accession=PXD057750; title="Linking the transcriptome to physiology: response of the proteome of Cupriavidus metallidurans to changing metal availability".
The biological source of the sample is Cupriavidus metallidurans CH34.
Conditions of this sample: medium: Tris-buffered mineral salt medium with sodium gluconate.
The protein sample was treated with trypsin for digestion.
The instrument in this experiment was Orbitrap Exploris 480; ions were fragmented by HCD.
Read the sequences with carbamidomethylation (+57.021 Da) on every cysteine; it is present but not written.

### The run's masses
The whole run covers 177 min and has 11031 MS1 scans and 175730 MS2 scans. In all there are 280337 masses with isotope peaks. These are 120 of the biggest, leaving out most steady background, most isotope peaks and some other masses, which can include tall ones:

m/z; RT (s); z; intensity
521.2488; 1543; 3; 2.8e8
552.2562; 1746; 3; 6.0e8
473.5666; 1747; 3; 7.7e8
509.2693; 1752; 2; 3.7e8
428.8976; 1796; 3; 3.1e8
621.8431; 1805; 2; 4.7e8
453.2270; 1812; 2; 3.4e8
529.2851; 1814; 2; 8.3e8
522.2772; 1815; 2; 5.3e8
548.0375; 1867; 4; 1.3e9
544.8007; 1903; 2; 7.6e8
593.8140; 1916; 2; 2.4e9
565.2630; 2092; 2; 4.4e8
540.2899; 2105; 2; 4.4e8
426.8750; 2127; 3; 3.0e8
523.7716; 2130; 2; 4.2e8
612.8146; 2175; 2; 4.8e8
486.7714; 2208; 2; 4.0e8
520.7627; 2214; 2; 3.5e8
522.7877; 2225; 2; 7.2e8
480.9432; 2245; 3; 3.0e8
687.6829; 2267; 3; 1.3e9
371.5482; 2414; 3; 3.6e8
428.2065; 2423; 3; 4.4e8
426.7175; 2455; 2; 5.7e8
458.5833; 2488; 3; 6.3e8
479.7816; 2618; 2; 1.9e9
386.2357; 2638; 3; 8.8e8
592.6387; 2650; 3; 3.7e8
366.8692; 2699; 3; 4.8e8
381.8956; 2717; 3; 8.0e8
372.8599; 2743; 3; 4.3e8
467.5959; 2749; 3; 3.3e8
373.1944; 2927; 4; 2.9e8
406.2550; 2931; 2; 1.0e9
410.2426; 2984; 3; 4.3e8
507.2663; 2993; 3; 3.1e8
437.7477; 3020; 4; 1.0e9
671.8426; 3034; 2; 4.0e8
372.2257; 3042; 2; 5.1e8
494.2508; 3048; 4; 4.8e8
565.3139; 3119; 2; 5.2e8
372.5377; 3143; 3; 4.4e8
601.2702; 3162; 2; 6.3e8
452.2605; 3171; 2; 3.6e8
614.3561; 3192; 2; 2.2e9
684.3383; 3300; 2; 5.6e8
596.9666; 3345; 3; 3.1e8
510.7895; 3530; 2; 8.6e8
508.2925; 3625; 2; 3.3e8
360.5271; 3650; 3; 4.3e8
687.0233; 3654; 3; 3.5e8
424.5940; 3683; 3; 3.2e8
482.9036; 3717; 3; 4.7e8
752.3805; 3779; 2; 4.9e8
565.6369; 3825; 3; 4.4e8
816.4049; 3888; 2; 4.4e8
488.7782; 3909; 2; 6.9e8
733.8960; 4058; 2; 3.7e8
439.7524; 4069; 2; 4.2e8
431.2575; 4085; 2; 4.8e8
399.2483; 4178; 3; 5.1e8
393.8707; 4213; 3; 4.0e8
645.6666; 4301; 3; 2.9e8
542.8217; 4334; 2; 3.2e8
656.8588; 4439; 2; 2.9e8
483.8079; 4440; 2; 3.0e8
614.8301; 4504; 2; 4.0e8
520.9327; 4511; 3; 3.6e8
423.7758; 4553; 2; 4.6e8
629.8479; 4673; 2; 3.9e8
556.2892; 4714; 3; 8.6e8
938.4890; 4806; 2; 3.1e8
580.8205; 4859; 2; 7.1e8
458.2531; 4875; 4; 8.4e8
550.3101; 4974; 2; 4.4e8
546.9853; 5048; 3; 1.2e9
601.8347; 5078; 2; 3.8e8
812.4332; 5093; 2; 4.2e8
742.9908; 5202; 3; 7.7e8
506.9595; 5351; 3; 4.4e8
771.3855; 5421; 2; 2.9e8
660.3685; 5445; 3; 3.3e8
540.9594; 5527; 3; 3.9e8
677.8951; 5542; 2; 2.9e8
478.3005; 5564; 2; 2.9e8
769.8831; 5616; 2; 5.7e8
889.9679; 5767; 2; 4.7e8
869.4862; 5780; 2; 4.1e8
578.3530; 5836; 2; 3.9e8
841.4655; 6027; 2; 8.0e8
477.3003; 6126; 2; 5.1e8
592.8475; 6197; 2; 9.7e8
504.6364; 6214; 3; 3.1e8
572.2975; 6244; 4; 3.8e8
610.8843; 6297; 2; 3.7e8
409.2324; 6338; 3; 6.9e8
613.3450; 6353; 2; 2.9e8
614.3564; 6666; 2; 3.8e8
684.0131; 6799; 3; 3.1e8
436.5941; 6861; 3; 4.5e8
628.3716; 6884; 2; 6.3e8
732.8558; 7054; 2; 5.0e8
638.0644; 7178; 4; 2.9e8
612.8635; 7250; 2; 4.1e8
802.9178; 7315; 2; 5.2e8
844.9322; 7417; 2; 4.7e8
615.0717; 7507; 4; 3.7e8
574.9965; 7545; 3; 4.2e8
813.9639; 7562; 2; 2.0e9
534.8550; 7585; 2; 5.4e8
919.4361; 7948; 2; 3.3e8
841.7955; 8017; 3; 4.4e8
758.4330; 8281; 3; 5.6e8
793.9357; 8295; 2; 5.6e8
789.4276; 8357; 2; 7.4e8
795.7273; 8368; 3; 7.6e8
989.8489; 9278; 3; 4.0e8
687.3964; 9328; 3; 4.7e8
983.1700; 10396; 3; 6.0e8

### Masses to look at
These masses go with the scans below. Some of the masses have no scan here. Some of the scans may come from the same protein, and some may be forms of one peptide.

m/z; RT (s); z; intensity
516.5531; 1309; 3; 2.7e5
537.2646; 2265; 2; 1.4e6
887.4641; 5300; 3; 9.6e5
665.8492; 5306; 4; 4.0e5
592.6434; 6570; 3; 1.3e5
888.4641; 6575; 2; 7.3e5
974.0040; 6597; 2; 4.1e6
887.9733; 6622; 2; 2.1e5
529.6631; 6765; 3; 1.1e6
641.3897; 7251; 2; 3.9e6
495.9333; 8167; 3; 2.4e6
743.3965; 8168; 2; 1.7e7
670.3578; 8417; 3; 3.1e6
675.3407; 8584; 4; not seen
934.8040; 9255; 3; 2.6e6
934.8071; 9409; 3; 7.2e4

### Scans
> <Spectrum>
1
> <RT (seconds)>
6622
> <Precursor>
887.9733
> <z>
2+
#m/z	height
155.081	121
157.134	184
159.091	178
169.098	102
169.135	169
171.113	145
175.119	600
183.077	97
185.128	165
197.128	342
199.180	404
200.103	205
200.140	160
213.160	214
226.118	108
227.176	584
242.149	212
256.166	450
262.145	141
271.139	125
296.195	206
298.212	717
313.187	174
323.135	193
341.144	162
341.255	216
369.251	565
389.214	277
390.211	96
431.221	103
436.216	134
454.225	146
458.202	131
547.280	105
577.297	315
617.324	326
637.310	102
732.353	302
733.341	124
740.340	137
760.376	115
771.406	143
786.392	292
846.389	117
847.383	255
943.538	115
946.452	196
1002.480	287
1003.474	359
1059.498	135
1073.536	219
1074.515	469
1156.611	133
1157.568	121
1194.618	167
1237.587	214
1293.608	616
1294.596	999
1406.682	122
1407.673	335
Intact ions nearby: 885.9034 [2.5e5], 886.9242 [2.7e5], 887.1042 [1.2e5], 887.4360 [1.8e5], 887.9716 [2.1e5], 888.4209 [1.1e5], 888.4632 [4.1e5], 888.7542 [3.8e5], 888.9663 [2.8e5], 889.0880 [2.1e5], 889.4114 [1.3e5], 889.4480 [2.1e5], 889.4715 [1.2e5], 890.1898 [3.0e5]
Fragment matches: 175.119 y1 | 199.180 a2 | 227.176 b2 | 242.149 int(AIG) | 256.166 int(LAA) | 271.139 int(GVN) | 298.212 b3 | 313.187 int(AAIG) | 341.255 a4 | 369.251 b4 | 389.214 y3 | 617.324 y5 | 732.353 y6 | 846.389 y7 | 1002.480 y9 | 1293.608 y12 | 1406.682 y13
Match: ILAAIGYAGVNDLDVDR [confident, 99%]
Source protein: Arginine biosynthesis bifunctional protein ArgJ (argJ, Q1LIN7)

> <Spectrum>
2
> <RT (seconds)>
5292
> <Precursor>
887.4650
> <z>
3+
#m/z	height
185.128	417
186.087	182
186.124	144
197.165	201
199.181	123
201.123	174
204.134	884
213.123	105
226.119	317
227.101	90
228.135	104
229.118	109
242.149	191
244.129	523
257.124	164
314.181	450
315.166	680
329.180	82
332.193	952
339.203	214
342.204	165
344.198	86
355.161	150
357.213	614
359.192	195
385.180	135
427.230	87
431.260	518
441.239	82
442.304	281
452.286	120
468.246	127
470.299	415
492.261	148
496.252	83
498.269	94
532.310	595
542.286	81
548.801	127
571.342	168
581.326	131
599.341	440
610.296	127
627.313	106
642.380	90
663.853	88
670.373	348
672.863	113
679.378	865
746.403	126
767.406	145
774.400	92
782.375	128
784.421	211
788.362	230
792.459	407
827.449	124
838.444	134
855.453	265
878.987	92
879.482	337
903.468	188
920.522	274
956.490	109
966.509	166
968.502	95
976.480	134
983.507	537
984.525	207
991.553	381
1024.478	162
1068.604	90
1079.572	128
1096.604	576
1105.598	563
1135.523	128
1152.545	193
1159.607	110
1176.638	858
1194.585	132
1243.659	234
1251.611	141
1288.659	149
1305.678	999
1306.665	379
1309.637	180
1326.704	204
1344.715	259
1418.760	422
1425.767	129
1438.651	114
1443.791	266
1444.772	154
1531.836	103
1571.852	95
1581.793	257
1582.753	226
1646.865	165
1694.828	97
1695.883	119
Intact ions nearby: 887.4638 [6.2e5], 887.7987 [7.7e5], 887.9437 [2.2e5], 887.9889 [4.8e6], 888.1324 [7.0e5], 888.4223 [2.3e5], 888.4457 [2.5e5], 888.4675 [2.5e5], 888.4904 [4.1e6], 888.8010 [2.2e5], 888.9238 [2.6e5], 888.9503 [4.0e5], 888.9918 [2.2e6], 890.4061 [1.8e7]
Fragment matches: 185.128 b2 | 244.129 y2-H2O | 359.192 y3 | 441.239 b6 | 496.252 y4 | 610.296 y5 | 782.375 y7 | 968.502 y18++ | 1024.478 y9 | 1135.523 y10-NH3 | 1152.545 y10 | 1194.585 y24-NH3++ | 1251.611 y11 | 1581.793 y15 | 1694.828 y16
Match: ALAGGAQGVLQIGTTAVQNQTANHPDK [probable, 90%]
Source protein: Phosphotransferase system, fructose-specific component IIA (Rmet_0244, Q1LRU6)
Probable second peptide in the scan: KDLLEANAQIFTVQGK, charge 2, m/z 887.99; its peaks: 204.134 y2 | 332.193 y3 | 357.213 b3 | 431.260 y4 | 470.299 b4 | 532.310 y5 | 599.341 b5 | 670.373 b6 | 679.378 y6 | 784.421 b7 | 792.459 y7 | 855.453 b8 | 920.522 y8 | 991.553 y9 | 1096.604 b10 | 1105.598 y10 | 1176.638 y11 | 1305.678 y12 | 1344.715 b12 | 1418.760 y13 | 1443.791 b13 | 1571.852 b14

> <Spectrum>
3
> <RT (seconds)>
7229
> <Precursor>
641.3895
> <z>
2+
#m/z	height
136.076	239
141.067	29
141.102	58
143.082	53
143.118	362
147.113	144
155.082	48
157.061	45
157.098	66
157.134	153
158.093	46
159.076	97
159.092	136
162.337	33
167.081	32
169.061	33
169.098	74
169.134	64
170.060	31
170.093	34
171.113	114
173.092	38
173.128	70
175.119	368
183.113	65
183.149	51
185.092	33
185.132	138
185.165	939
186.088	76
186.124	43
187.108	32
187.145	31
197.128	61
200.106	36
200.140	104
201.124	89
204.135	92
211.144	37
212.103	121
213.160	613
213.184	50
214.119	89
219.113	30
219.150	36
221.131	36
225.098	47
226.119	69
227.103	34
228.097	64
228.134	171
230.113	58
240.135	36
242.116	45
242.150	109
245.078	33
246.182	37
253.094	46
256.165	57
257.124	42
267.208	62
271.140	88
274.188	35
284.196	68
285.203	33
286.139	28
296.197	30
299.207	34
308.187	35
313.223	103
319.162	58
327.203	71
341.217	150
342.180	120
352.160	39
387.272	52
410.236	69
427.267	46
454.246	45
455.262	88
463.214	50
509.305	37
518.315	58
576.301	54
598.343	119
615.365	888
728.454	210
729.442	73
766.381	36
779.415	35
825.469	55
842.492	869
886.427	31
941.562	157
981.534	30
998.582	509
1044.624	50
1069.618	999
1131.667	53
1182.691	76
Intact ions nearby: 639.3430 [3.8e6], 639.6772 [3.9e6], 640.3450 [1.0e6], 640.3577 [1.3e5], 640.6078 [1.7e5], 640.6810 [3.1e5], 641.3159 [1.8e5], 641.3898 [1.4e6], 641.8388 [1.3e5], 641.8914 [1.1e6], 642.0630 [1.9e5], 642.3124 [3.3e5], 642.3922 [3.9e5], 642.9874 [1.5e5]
Fragment matches: 157.098 int(GV) | 158.093 y1-NH3 | 175.119 y1 | 183.149 int(LP-CO) | 185.165 a2 | 186.124 int(VN-CO) | 200.140 int(NL-CO) | 211.144 int(LP) | 213.160 b2 | 214.119 int(VN) | 228.134 int(NL) | 242.150 int(LAG) | 271.140 int(GVN) | 274.188 y2 | 284.196 b3 | 313.223 a4 | 327.203 int(VNL) | 341.217 b4 | 342.180 int(AGVN) | 387.272 y3 | 518.315 y4 | 598.343 y5-NH3 | 615.365 y5 | 728.454 y6 | 825.469 y7-NH3 | 842.492 y7 | 941.562 y8 | 998.582 y9 | 1069.618 y10 | 1182.691 y11
Match: VLAGVNLPMLVR [confident, 99%]
Source protein: Phosphotransferase system, fructose-specific component IIA (Rmet_0244, Q1LRU6)

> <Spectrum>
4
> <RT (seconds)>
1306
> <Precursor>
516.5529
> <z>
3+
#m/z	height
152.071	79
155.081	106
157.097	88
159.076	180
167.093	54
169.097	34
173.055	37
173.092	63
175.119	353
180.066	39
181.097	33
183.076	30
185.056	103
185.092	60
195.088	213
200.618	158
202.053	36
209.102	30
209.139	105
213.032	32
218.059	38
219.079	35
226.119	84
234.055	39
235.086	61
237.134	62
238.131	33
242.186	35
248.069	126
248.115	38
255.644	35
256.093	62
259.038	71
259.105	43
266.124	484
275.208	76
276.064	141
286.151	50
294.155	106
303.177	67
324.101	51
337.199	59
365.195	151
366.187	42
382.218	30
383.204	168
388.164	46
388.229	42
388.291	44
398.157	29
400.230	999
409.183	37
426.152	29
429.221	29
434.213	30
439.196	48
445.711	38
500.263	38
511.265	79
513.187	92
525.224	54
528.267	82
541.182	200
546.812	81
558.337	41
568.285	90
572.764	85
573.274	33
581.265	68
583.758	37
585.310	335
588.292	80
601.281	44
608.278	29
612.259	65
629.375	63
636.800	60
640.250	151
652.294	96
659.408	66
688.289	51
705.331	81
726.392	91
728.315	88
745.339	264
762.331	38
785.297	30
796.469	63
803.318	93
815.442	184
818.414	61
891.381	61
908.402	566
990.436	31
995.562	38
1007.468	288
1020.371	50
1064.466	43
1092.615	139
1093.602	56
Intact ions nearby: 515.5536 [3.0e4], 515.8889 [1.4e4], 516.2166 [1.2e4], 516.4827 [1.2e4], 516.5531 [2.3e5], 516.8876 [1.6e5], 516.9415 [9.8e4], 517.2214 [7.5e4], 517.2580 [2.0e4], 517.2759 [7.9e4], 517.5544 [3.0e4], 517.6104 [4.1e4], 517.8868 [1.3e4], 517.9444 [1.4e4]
Fragment matches: 167.093 int(GH-CO) | 175.119 y1 | 195.088 int(GH) | 200.618 y3++ | 209.139 int(HV-CO) | 218.059 int(CG) | 226.119 int(QP) | 237.134 int(HV) | 248.069 a2 | 266.124 int(AGH) | 276.064 b2 | 286.151 y2-NH3 | 294.155 int(GHV) | 303.177 y2 | 324.101 int(YC) | 365.195 int(AGHV) | 382.218 y3-H2O | 383.204 y3-NH3 | 400.230 y3 | 426.152 int(CAGH) | 511.265 y4-NH3 | 513.187 a5 | 541.182 b5 | 568.285 y5-NH3 | 572.764 y9++ | 585.310 y5 | 601.281 y10++ | 612.259 a6 | 636.800 y11++ | 640.250 b6 | 728.315 y6-NH3 | 745.339 y6 | 785.297 b7-H2O | 803.318 b7 | 891.381 y7-NH3 | 908.402 y7 | 990.436 y8-NH3 | 1007.468 y8 | 1020.371 b9
Match: DCAGHVYCGQPQR [confident, 99%]
Source protein: Phosphotransferase system, fructose-specific component IIA (Rmet_0244, Q1LRU6)

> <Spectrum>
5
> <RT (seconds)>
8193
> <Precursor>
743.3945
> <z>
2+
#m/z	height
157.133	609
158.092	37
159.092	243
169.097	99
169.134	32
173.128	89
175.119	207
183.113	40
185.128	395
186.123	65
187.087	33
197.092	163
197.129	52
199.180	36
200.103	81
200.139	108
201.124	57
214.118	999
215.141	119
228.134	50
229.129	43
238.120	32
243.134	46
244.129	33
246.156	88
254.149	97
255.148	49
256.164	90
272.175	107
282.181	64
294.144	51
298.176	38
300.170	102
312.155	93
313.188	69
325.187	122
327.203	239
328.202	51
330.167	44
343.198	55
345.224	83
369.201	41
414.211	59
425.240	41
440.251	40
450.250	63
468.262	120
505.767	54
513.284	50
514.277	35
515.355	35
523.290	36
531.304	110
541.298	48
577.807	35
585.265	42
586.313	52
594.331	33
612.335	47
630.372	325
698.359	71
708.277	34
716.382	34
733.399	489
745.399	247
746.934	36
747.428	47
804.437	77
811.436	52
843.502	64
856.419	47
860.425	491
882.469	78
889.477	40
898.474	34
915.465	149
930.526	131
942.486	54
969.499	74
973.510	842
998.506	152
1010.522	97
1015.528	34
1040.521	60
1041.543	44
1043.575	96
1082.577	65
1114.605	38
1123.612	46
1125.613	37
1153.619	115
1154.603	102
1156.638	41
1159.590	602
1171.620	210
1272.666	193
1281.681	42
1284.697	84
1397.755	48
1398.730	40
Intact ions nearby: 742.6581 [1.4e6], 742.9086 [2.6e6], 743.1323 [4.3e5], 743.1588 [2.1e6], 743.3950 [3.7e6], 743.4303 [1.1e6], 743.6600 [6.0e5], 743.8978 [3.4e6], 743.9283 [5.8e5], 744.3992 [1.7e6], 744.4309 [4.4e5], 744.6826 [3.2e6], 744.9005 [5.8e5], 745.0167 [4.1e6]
Fragment matches: 158.092 y1-NH3 | 159.092 Imm-W | 175.119 y1 | 186.123 a2 | 197.092 b2-NH3 | 200.139 int(NL-CO) | 214.118 b2 | 228.134 int(NL) | 229.129 y2-NH3 | 246.156 y2 | 272.175 int(LW-CO) | 300.170 int(LW) | 327.203 b3 | 328.202 y3-NH3 | 345.224 y3 | 414.211 int(NLW) | 513.284 b4 | 514.277 y4-NH3 | 531.304 y4 | 630.372 y5 | 745.399 y6 | 856.419 b7 | 860.425 y7 | 973.510 y8 | 1159.590 y9 | 1272.666 y10
Match: VNLWLDDVWVAR [confident, 99%]
Source protein: Arginine biosynthesis bifunctional protein ArgJ (argJ, Q1LIN7)

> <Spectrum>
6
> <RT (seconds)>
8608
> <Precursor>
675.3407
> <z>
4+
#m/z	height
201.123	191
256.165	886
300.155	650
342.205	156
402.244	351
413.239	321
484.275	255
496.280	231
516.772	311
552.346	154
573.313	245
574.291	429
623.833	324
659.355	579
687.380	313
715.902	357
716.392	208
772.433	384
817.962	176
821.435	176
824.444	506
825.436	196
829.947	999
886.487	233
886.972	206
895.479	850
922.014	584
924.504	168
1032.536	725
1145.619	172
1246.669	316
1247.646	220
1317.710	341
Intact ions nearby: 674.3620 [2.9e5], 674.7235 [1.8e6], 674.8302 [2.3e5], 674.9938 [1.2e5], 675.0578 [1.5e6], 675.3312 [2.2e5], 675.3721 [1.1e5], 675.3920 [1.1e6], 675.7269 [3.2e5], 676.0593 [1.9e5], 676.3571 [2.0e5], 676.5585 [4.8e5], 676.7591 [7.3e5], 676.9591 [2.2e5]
Fragment matches: no assignments
Match: not identified

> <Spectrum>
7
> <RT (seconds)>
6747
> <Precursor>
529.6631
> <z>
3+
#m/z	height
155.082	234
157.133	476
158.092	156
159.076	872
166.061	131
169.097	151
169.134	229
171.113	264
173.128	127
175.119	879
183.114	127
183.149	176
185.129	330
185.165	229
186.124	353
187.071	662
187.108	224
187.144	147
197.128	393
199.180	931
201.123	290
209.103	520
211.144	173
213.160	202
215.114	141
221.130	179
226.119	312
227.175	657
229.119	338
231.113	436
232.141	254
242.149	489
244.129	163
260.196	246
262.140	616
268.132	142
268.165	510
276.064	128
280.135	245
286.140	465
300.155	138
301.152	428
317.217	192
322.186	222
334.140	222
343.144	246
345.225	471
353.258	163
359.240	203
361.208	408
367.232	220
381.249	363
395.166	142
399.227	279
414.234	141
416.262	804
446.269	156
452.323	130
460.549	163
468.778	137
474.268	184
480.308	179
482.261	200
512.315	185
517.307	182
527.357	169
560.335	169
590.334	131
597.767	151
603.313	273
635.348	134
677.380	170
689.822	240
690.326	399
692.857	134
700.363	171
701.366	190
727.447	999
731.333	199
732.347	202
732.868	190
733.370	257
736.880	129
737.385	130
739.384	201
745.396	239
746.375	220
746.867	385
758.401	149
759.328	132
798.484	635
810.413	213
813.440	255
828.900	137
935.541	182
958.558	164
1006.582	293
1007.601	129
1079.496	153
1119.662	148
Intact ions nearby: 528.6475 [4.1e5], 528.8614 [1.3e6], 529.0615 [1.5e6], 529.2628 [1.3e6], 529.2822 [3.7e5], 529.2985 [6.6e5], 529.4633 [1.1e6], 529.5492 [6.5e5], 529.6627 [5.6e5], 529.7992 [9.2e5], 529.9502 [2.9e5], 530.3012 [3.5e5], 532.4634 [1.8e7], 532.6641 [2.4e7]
Fragment matches: 158.092 y1-NH3 | 175.119 y1 | 242.149 b3 | 359.240 y3 | 446.269 y4 | 517.307 y5 | 560.335 y11++ | 727.447 y7 | 798.484 y8 | 935.541 y9 | 1006.582 y10 | 1119.662 y11
Match: AGILIIAHAPLASALR [confident, 99%]
Source protein: Phosphotransferase system, fructose-specific component IIA (Rmet_0244, Q1LRU6)

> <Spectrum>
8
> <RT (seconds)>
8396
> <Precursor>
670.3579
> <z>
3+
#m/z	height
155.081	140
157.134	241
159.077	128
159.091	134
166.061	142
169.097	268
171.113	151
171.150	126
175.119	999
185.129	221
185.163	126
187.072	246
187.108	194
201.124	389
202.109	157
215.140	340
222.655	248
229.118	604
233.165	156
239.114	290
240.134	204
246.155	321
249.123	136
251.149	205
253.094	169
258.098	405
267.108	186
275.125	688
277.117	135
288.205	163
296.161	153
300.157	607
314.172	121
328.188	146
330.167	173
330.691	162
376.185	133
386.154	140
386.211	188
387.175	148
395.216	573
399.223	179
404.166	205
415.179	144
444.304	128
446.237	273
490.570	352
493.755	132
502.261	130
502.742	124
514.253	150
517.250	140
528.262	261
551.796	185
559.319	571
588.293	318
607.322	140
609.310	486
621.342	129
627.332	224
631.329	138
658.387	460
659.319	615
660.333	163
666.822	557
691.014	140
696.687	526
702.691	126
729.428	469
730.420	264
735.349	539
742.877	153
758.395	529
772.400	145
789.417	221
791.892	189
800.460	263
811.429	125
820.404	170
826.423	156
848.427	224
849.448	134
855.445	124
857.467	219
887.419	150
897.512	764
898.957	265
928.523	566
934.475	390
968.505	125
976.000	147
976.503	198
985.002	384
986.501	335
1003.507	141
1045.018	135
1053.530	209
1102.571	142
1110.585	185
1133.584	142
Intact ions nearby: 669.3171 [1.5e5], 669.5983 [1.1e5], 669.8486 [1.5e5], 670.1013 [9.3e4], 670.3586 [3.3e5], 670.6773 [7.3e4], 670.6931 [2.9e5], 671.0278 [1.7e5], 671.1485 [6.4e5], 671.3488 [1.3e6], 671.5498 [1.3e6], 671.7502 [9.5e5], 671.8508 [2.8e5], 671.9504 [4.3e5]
Fragment matches: 175.119 y1 | 201.124 a2 | 229.118 b2 | 240.134 int(PAA) | 246.155 y2 | 296.161 int(EAI-H2O) | 300.157 b3 | 314.172 int(EAI) | 328.188 int(IDV) | 399.223 int(AIDV) | 446.237 y4 | 528.262 b5 | 559.319 y5 | 627.332 b6 | 658.387 y6 | 729.428 y7 | 800.460 y8 | 855.445 y17++ | 897.512 y9
Match: VEAIDVIADADPAAVLAEAR [confident, 99%]
Source protein: Phosphotransferase system, fructose-specific component IIA (Rmet_0244, Q1LRU6)

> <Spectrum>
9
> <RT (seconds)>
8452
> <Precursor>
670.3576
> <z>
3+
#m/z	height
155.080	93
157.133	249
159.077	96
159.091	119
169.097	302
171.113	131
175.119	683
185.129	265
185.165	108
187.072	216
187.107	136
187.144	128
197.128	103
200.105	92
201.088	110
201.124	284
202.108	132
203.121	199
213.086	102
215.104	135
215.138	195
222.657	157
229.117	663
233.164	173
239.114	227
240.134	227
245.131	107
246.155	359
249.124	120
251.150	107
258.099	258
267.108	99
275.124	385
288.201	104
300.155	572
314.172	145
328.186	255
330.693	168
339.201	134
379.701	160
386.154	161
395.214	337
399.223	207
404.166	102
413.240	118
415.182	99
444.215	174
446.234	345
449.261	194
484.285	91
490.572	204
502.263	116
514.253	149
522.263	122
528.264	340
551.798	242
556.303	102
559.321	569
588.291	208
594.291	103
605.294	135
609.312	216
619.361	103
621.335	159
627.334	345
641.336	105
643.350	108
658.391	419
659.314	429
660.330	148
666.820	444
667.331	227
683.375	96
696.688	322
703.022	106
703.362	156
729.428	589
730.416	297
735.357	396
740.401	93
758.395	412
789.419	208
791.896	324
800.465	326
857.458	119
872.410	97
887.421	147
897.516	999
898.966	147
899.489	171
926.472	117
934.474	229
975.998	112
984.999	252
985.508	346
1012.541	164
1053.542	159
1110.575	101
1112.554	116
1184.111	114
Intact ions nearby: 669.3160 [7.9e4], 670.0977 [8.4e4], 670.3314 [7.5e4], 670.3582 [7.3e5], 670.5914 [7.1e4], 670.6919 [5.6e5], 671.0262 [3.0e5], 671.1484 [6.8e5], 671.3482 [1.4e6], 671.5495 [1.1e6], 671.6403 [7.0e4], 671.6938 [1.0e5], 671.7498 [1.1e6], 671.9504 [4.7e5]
Same precursor as scan 8. Shared peaks include scan 8's y1, y2, y4, y5, y6, y7, y8 and y9.
Fragment matches: 175.119 y1 | 201.124 a2 | 229.117 b2 | 240.134 int(PAA) | 246.155 y2 | 300.155 b3 | 314.172 int(EAI) | 328.186 int(IDV) | 339.201 int(PAAV) | 399.223 int(AIDV) | 413.240 b4 | 446.234 y4 | 449.261 y9++ | 528.264 b5 | 559.321 y5 | 627.334 b6 | 658.391 y6 | 729.428 y7 | 800.465 y8 | 897.516 y9 | 926.472 b9 | 1012.541 y10 | 1112.554 b11
Match: VEAIDVIADADPAAVLAEAR [confident, 99%]
Source protein: Phosphotransferase system, fructose-specific component IIA (Rmet_0244, Q1LRU6)

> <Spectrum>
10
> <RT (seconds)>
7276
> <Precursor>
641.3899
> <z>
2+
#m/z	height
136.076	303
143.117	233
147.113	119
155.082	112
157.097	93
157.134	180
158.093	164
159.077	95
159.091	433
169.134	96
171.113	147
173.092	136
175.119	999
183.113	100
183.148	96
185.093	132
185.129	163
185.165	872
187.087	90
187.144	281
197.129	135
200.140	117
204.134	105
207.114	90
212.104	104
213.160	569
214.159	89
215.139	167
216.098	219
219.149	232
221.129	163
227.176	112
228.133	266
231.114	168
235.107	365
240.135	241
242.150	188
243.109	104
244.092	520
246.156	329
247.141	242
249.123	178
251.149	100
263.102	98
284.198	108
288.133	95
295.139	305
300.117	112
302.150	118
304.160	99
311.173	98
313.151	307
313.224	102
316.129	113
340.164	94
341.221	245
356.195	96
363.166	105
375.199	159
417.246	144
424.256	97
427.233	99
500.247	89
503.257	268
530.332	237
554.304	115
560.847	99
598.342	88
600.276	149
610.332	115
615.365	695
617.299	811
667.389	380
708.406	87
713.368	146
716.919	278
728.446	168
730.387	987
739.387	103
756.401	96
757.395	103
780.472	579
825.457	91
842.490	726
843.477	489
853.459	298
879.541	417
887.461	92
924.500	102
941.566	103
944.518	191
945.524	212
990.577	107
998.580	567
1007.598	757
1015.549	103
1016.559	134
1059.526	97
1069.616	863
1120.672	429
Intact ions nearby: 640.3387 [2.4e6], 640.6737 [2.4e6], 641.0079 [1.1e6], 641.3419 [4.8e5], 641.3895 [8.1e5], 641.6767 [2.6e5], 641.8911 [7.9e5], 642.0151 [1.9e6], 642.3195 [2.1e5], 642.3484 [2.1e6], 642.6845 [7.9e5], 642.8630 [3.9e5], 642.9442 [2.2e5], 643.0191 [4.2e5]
Same precursor as scan 3. Shared peaks include that scan's b4, y1, y5, y6, y7, y8, y9 and y10.
Fragment matches: 158.093 y1-NH3 | 175.119 y1 | 185.165 a2 | 213.160 b2 | 228.133 int(AGV) | 242.150 int(LAG) | 284.198 b3 | 313.224 a4 | 341.221 b4 | 424.256 int(VNLP) | 598.342 y5-NH3 | 615.365 y5 | 728.446 y6 | 825.457 y7-NH3 | 842.490 y7 | 941.566 y8 | 990.577 b10-H2O | 998.580 y9 | 1069.616 y10
Match: VLAGVNLPMLVR [confident, 99%]
Source protein: Phosphotransferase system, fructose-specific component IIA (Rmet_0244, Q1LRU6)
Probable second peptide in the scan: AGDFTPSQIQVLHLLER, charge 3, m/z 642.02; its peaks: 244.092 b3 | 304.160 y2 | 417.246 y3 | 530.332 y4 | 667.389 y5 | 780.472 y6 | 879.541 y7 | 1007.598 y8

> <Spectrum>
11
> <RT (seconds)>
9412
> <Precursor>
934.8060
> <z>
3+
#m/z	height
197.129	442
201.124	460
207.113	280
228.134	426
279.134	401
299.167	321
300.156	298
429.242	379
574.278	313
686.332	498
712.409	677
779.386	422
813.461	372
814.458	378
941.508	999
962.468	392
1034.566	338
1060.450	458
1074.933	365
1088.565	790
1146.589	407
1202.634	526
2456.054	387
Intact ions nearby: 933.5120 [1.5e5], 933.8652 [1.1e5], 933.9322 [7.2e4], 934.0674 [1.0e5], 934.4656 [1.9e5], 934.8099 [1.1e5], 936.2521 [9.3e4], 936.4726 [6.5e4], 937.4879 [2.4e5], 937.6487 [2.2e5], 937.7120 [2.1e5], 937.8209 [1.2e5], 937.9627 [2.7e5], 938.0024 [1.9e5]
Fragment matches: 300.156 b3 | 712.409 y7 | 813.461 y8 | 814.458 y8 isotope | 941.508 y10 | 1088.565 y11
Match: LADVCEEN(deam)GALVLTDIFGATPANIAAR [possible, 55%]
Source protein: Phosphotransferase system, fructose-specific component IIA (Rmet_0244, Q1LRU6), if the peptide is right

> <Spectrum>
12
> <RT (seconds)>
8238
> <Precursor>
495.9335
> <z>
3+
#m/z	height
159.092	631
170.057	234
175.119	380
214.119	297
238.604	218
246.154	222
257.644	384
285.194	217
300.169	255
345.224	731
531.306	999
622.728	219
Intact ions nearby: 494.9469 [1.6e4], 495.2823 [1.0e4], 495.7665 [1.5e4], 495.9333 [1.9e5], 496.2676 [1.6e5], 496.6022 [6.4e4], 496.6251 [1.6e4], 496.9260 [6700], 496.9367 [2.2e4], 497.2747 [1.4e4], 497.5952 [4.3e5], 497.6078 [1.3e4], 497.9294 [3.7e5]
The same neutral mass as scan 5, at another charge. The peaks in common include that scan's b2, y1, y2, y3 and y4.
Fragment matches: 159.092 Imm-W | 175.119 y1 | 214.119 b2 | 246.154 y2 | 257.644 y4-NH3++ | 300.169 int(LW) | 345.224 y3 | 531.306 y4
Match: VNLWLDDVWVAR [probable, 90%]
Source protein: Arginine biosynthesis bifunctional protein ArgJ (argJ, Q1LIN7)

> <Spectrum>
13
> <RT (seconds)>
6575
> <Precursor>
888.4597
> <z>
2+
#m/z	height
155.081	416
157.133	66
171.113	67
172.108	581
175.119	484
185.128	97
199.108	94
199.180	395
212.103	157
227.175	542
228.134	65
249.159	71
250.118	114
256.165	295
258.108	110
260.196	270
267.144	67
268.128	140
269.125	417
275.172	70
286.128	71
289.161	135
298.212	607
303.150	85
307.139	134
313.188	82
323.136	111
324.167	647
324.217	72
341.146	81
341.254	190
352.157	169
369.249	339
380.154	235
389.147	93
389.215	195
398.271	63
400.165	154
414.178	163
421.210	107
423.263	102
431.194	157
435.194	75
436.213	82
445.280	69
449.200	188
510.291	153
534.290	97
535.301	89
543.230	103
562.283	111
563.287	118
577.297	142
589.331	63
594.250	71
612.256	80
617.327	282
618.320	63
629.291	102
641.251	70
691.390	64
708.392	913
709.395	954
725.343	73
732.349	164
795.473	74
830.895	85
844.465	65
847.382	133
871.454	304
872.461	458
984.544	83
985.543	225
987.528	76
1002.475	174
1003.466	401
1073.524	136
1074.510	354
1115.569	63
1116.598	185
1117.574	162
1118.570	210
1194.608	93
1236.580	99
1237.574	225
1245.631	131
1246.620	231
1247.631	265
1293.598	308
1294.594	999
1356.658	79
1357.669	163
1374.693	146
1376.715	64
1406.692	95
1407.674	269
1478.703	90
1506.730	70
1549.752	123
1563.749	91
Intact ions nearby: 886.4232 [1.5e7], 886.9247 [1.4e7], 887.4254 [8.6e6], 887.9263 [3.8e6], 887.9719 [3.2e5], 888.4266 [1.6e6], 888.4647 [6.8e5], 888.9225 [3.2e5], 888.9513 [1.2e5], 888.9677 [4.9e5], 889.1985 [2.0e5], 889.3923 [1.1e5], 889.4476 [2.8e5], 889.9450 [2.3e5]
Compared with scan 1, the neutral mass is about 0.97 Da heavier. Recurring here: scan 1's b2, b3, b4, y1, y3, y5 and y6. Moved by the same mass: scan 1's y9 to 1003.466, y12 to 1294.594, y13 to 1407.674.
Fragment matches: 175.119 y1 | 199.180 a2 | 227.175 b2 | 228.134 int(AGV) | 256.165 int(LAA) | 298.212 b3 | 313.188 int(AAIG) | 341.254 a4 | 369.249 b4 | 389.215 y3 | 617.327 y5 | 732.349 y6 | 847.382 y7 | 1003.466 y9 | 1074.510 y10 | 1237.574 y11 | 1294.594 y12 | 1407.674 y13 | 1478.703 y14 | 1549.752 y15
Match: ILAAIGYAGVN(deam)DLDVDR [confident, 99%]
Source protein: Arginine biosynthesis bifunctional protein ArgJ (argJ, Q1LIN7)

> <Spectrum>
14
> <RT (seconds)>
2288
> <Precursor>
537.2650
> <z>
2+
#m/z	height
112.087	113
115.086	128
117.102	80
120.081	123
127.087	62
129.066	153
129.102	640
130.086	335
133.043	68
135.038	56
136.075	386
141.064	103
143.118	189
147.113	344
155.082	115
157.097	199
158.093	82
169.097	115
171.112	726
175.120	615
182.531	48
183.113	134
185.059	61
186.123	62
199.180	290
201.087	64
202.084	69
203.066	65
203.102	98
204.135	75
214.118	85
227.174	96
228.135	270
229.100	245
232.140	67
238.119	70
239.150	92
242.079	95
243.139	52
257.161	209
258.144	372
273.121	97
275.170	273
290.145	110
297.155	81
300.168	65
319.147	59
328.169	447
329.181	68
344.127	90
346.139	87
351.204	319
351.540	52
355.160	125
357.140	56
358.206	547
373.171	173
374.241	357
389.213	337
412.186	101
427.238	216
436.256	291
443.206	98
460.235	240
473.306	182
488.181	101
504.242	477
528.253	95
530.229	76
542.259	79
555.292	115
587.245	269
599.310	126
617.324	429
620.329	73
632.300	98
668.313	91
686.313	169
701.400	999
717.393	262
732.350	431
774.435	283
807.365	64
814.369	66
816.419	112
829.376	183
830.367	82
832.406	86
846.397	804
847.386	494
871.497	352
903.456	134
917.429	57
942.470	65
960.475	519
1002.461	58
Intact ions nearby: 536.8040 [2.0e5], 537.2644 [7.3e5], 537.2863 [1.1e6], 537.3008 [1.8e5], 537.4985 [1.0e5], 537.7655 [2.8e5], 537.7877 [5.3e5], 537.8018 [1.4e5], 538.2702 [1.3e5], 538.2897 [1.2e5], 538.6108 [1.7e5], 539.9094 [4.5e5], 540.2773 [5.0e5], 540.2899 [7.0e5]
Against scan 1, the neutral mass is about 701.42 Da lighter. Recurring here: that scan's y1, y3, y5, y6 and y7.
Fragment matches: 112.087 Imm-R-NH3 | 129.066 b2 | 158.093 y1-NH3 | 175.120 y1 | 228.135 b3 | 273.121 y2-NH3 | 290.145 y2 | 389.213 y3 | 504.242 y4 | 528.253 precursor-H2O++ | 599.310 y5-H2O | 617.324 y5 | 732.350 y6 | 829.376 y7-NH3 | 846.397 y7
Match: AGVNDLDVDR [confident, 99%]
Source protein: Arginine biosynthesis bifunctional protein ArgJ (argJ, Q1LIN7)

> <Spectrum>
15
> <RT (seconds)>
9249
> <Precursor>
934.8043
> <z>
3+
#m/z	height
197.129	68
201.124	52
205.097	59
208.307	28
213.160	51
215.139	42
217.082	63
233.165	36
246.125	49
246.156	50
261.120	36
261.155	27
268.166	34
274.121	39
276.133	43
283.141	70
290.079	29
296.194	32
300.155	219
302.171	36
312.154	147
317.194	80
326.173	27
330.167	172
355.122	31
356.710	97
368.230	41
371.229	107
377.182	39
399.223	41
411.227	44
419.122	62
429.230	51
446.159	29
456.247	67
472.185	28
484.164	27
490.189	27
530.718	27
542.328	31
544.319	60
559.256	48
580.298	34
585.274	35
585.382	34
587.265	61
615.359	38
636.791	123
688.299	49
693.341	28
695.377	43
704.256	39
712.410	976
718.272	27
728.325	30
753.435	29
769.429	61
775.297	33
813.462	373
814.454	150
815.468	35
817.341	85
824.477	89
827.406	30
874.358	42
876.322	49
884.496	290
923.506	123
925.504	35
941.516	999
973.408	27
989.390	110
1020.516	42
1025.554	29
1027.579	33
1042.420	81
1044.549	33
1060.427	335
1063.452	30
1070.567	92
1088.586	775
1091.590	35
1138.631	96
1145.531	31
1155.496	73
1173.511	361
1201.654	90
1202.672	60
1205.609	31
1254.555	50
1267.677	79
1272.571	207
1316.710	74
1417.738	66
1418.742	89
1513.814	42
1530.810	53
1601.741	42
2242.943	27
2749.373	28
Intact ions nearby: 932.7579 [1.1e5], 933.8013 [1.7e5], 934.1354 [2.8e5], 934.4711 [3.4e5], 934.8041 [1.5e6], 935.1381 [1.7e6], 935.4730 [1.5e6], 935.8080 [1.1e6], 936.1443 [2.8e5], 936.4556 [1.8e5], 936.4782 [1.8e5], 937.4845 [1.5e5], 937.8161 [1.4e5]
Fragment matches: 197.129 int(LT-H2O) | 205.097 int(FG) | 213.160 int(LV) | 215.139 int(LT) | 217.082 int(TD) | 246.156 y2 | 276.133 int(FGA) | 283.141 int(PAN) | 290.079 int(CE) | 300.155 b3 | 312.154 int(LTD-H2O) | 317.194 y3 | 330.167 int(LTD) | 356.710 y7++ | 371.229 a4 | 377.182 int(FGAT) | 399.223 b4 | 419.122 int(CEE) | 544.319 y5 | 559.256 b5 | 615.359 y6 | 688.299 b6 | 695.377 y7-NH3 | 712.410 y7 | 813.462 y8 | 817.341 b7 | 884.496 y9 | 923.506 y10-H2O | 941.516 y10 | 989.390 b9 | 1042.420 b10-H2O | 1060.427 b10 | 1070.567 y11-H2O | 1088.586 y11 | 1155.496 b11-H2O | 1173.511 b11 | 1272.571 b12 | 1316.710 y13 | 1417.738 y14 | 1418.742 y14 isotope | 1513.814 y15-NH3 | 1601.741 b15
Match: LADVCEEN(deam)GALVLTDIFGATPANIAAR [probable, 95%]
Source protein: Phosphotransferase system, fructose-specific component IIA (Rmet_0244, Q1LRU6)

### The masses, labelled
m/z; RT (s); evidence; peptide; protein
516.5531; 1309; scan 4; DCAGHVYCGQPQR; Phosphotransferase system, fructose-specific component IIA (Q1LRU6)
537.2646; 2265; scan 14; AGVNDLDVDR; argJ
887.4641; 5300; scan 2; ALAGGAQGVLQIGTTAVQNQTANHPDK; Phosphotransferase system, fructose-specific component IIA (Q1LRU6)
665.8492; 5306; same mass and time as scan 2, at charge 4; ALAGGAQGVLQIGTTAVQNQTANHPDK; Phosphotransferase system, fructose-specific component IIA (Q1LRU6)
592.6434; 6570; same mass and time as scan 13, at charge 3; ILAAIGYAGVN(deam)DLDVDR; argJ
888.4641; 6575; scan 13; ILAAIGYAGVN(deam)DLDVDR; argJ
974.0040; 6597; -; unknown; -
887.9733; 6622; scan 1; ILAAIGYAGVNDLDVDR; argJ
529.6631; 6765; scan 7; AGILIIAHAPLASALR; Phosphotransferase system, fructose-specific component IIA (Q1LRU6)
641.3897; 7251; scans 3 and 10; VLAGVNLPMLVR; Phosphotransferase system, fructose-specific component IIA (Q1LRU6)
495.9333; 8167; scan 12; VNLWLDDVWVAR; argJ
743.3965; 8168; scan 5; VNLWLDDVWVAR; argJ
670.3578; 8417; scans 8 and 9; VEAIDVIADADPAAVLAEAR; Phosphotransferase system, fructose-specific component IIA (Q1LRU6)
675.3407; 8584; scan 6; unknown; -
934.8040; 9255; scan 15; LADVCEEN(deam)GALVLTDIFGATPANIAAR; Phosphotransferase system, fructose-specific component IIA (Q1LRU6)
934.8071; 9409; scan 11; LADVCEEN(deam)GALVLTDIFGATPANIAAR (uncertain); Phosphotransferase system, fructose-specific component IIA (Q1LRU6), if the peptide is right

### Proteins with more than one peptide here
- Scans 1, 5, 12, 13 and 14: 3 peptides of Arginine biosynthesis bifunctional protein ArgJ (argJ, Q1LIN7). These scans cover residues 325-353 of its 408 residues.
- Scans 2, 3, 4, 7, 8, 9, 10 and 15: 6 peptides of Phosphotransferase system, fructose-specific component IIA (Rmet_0244, Q1LRU6). These scans cover residues 2-50, 53-79, 88-99 and 115-141 of its 151 residues. Scan 11 may belong here too.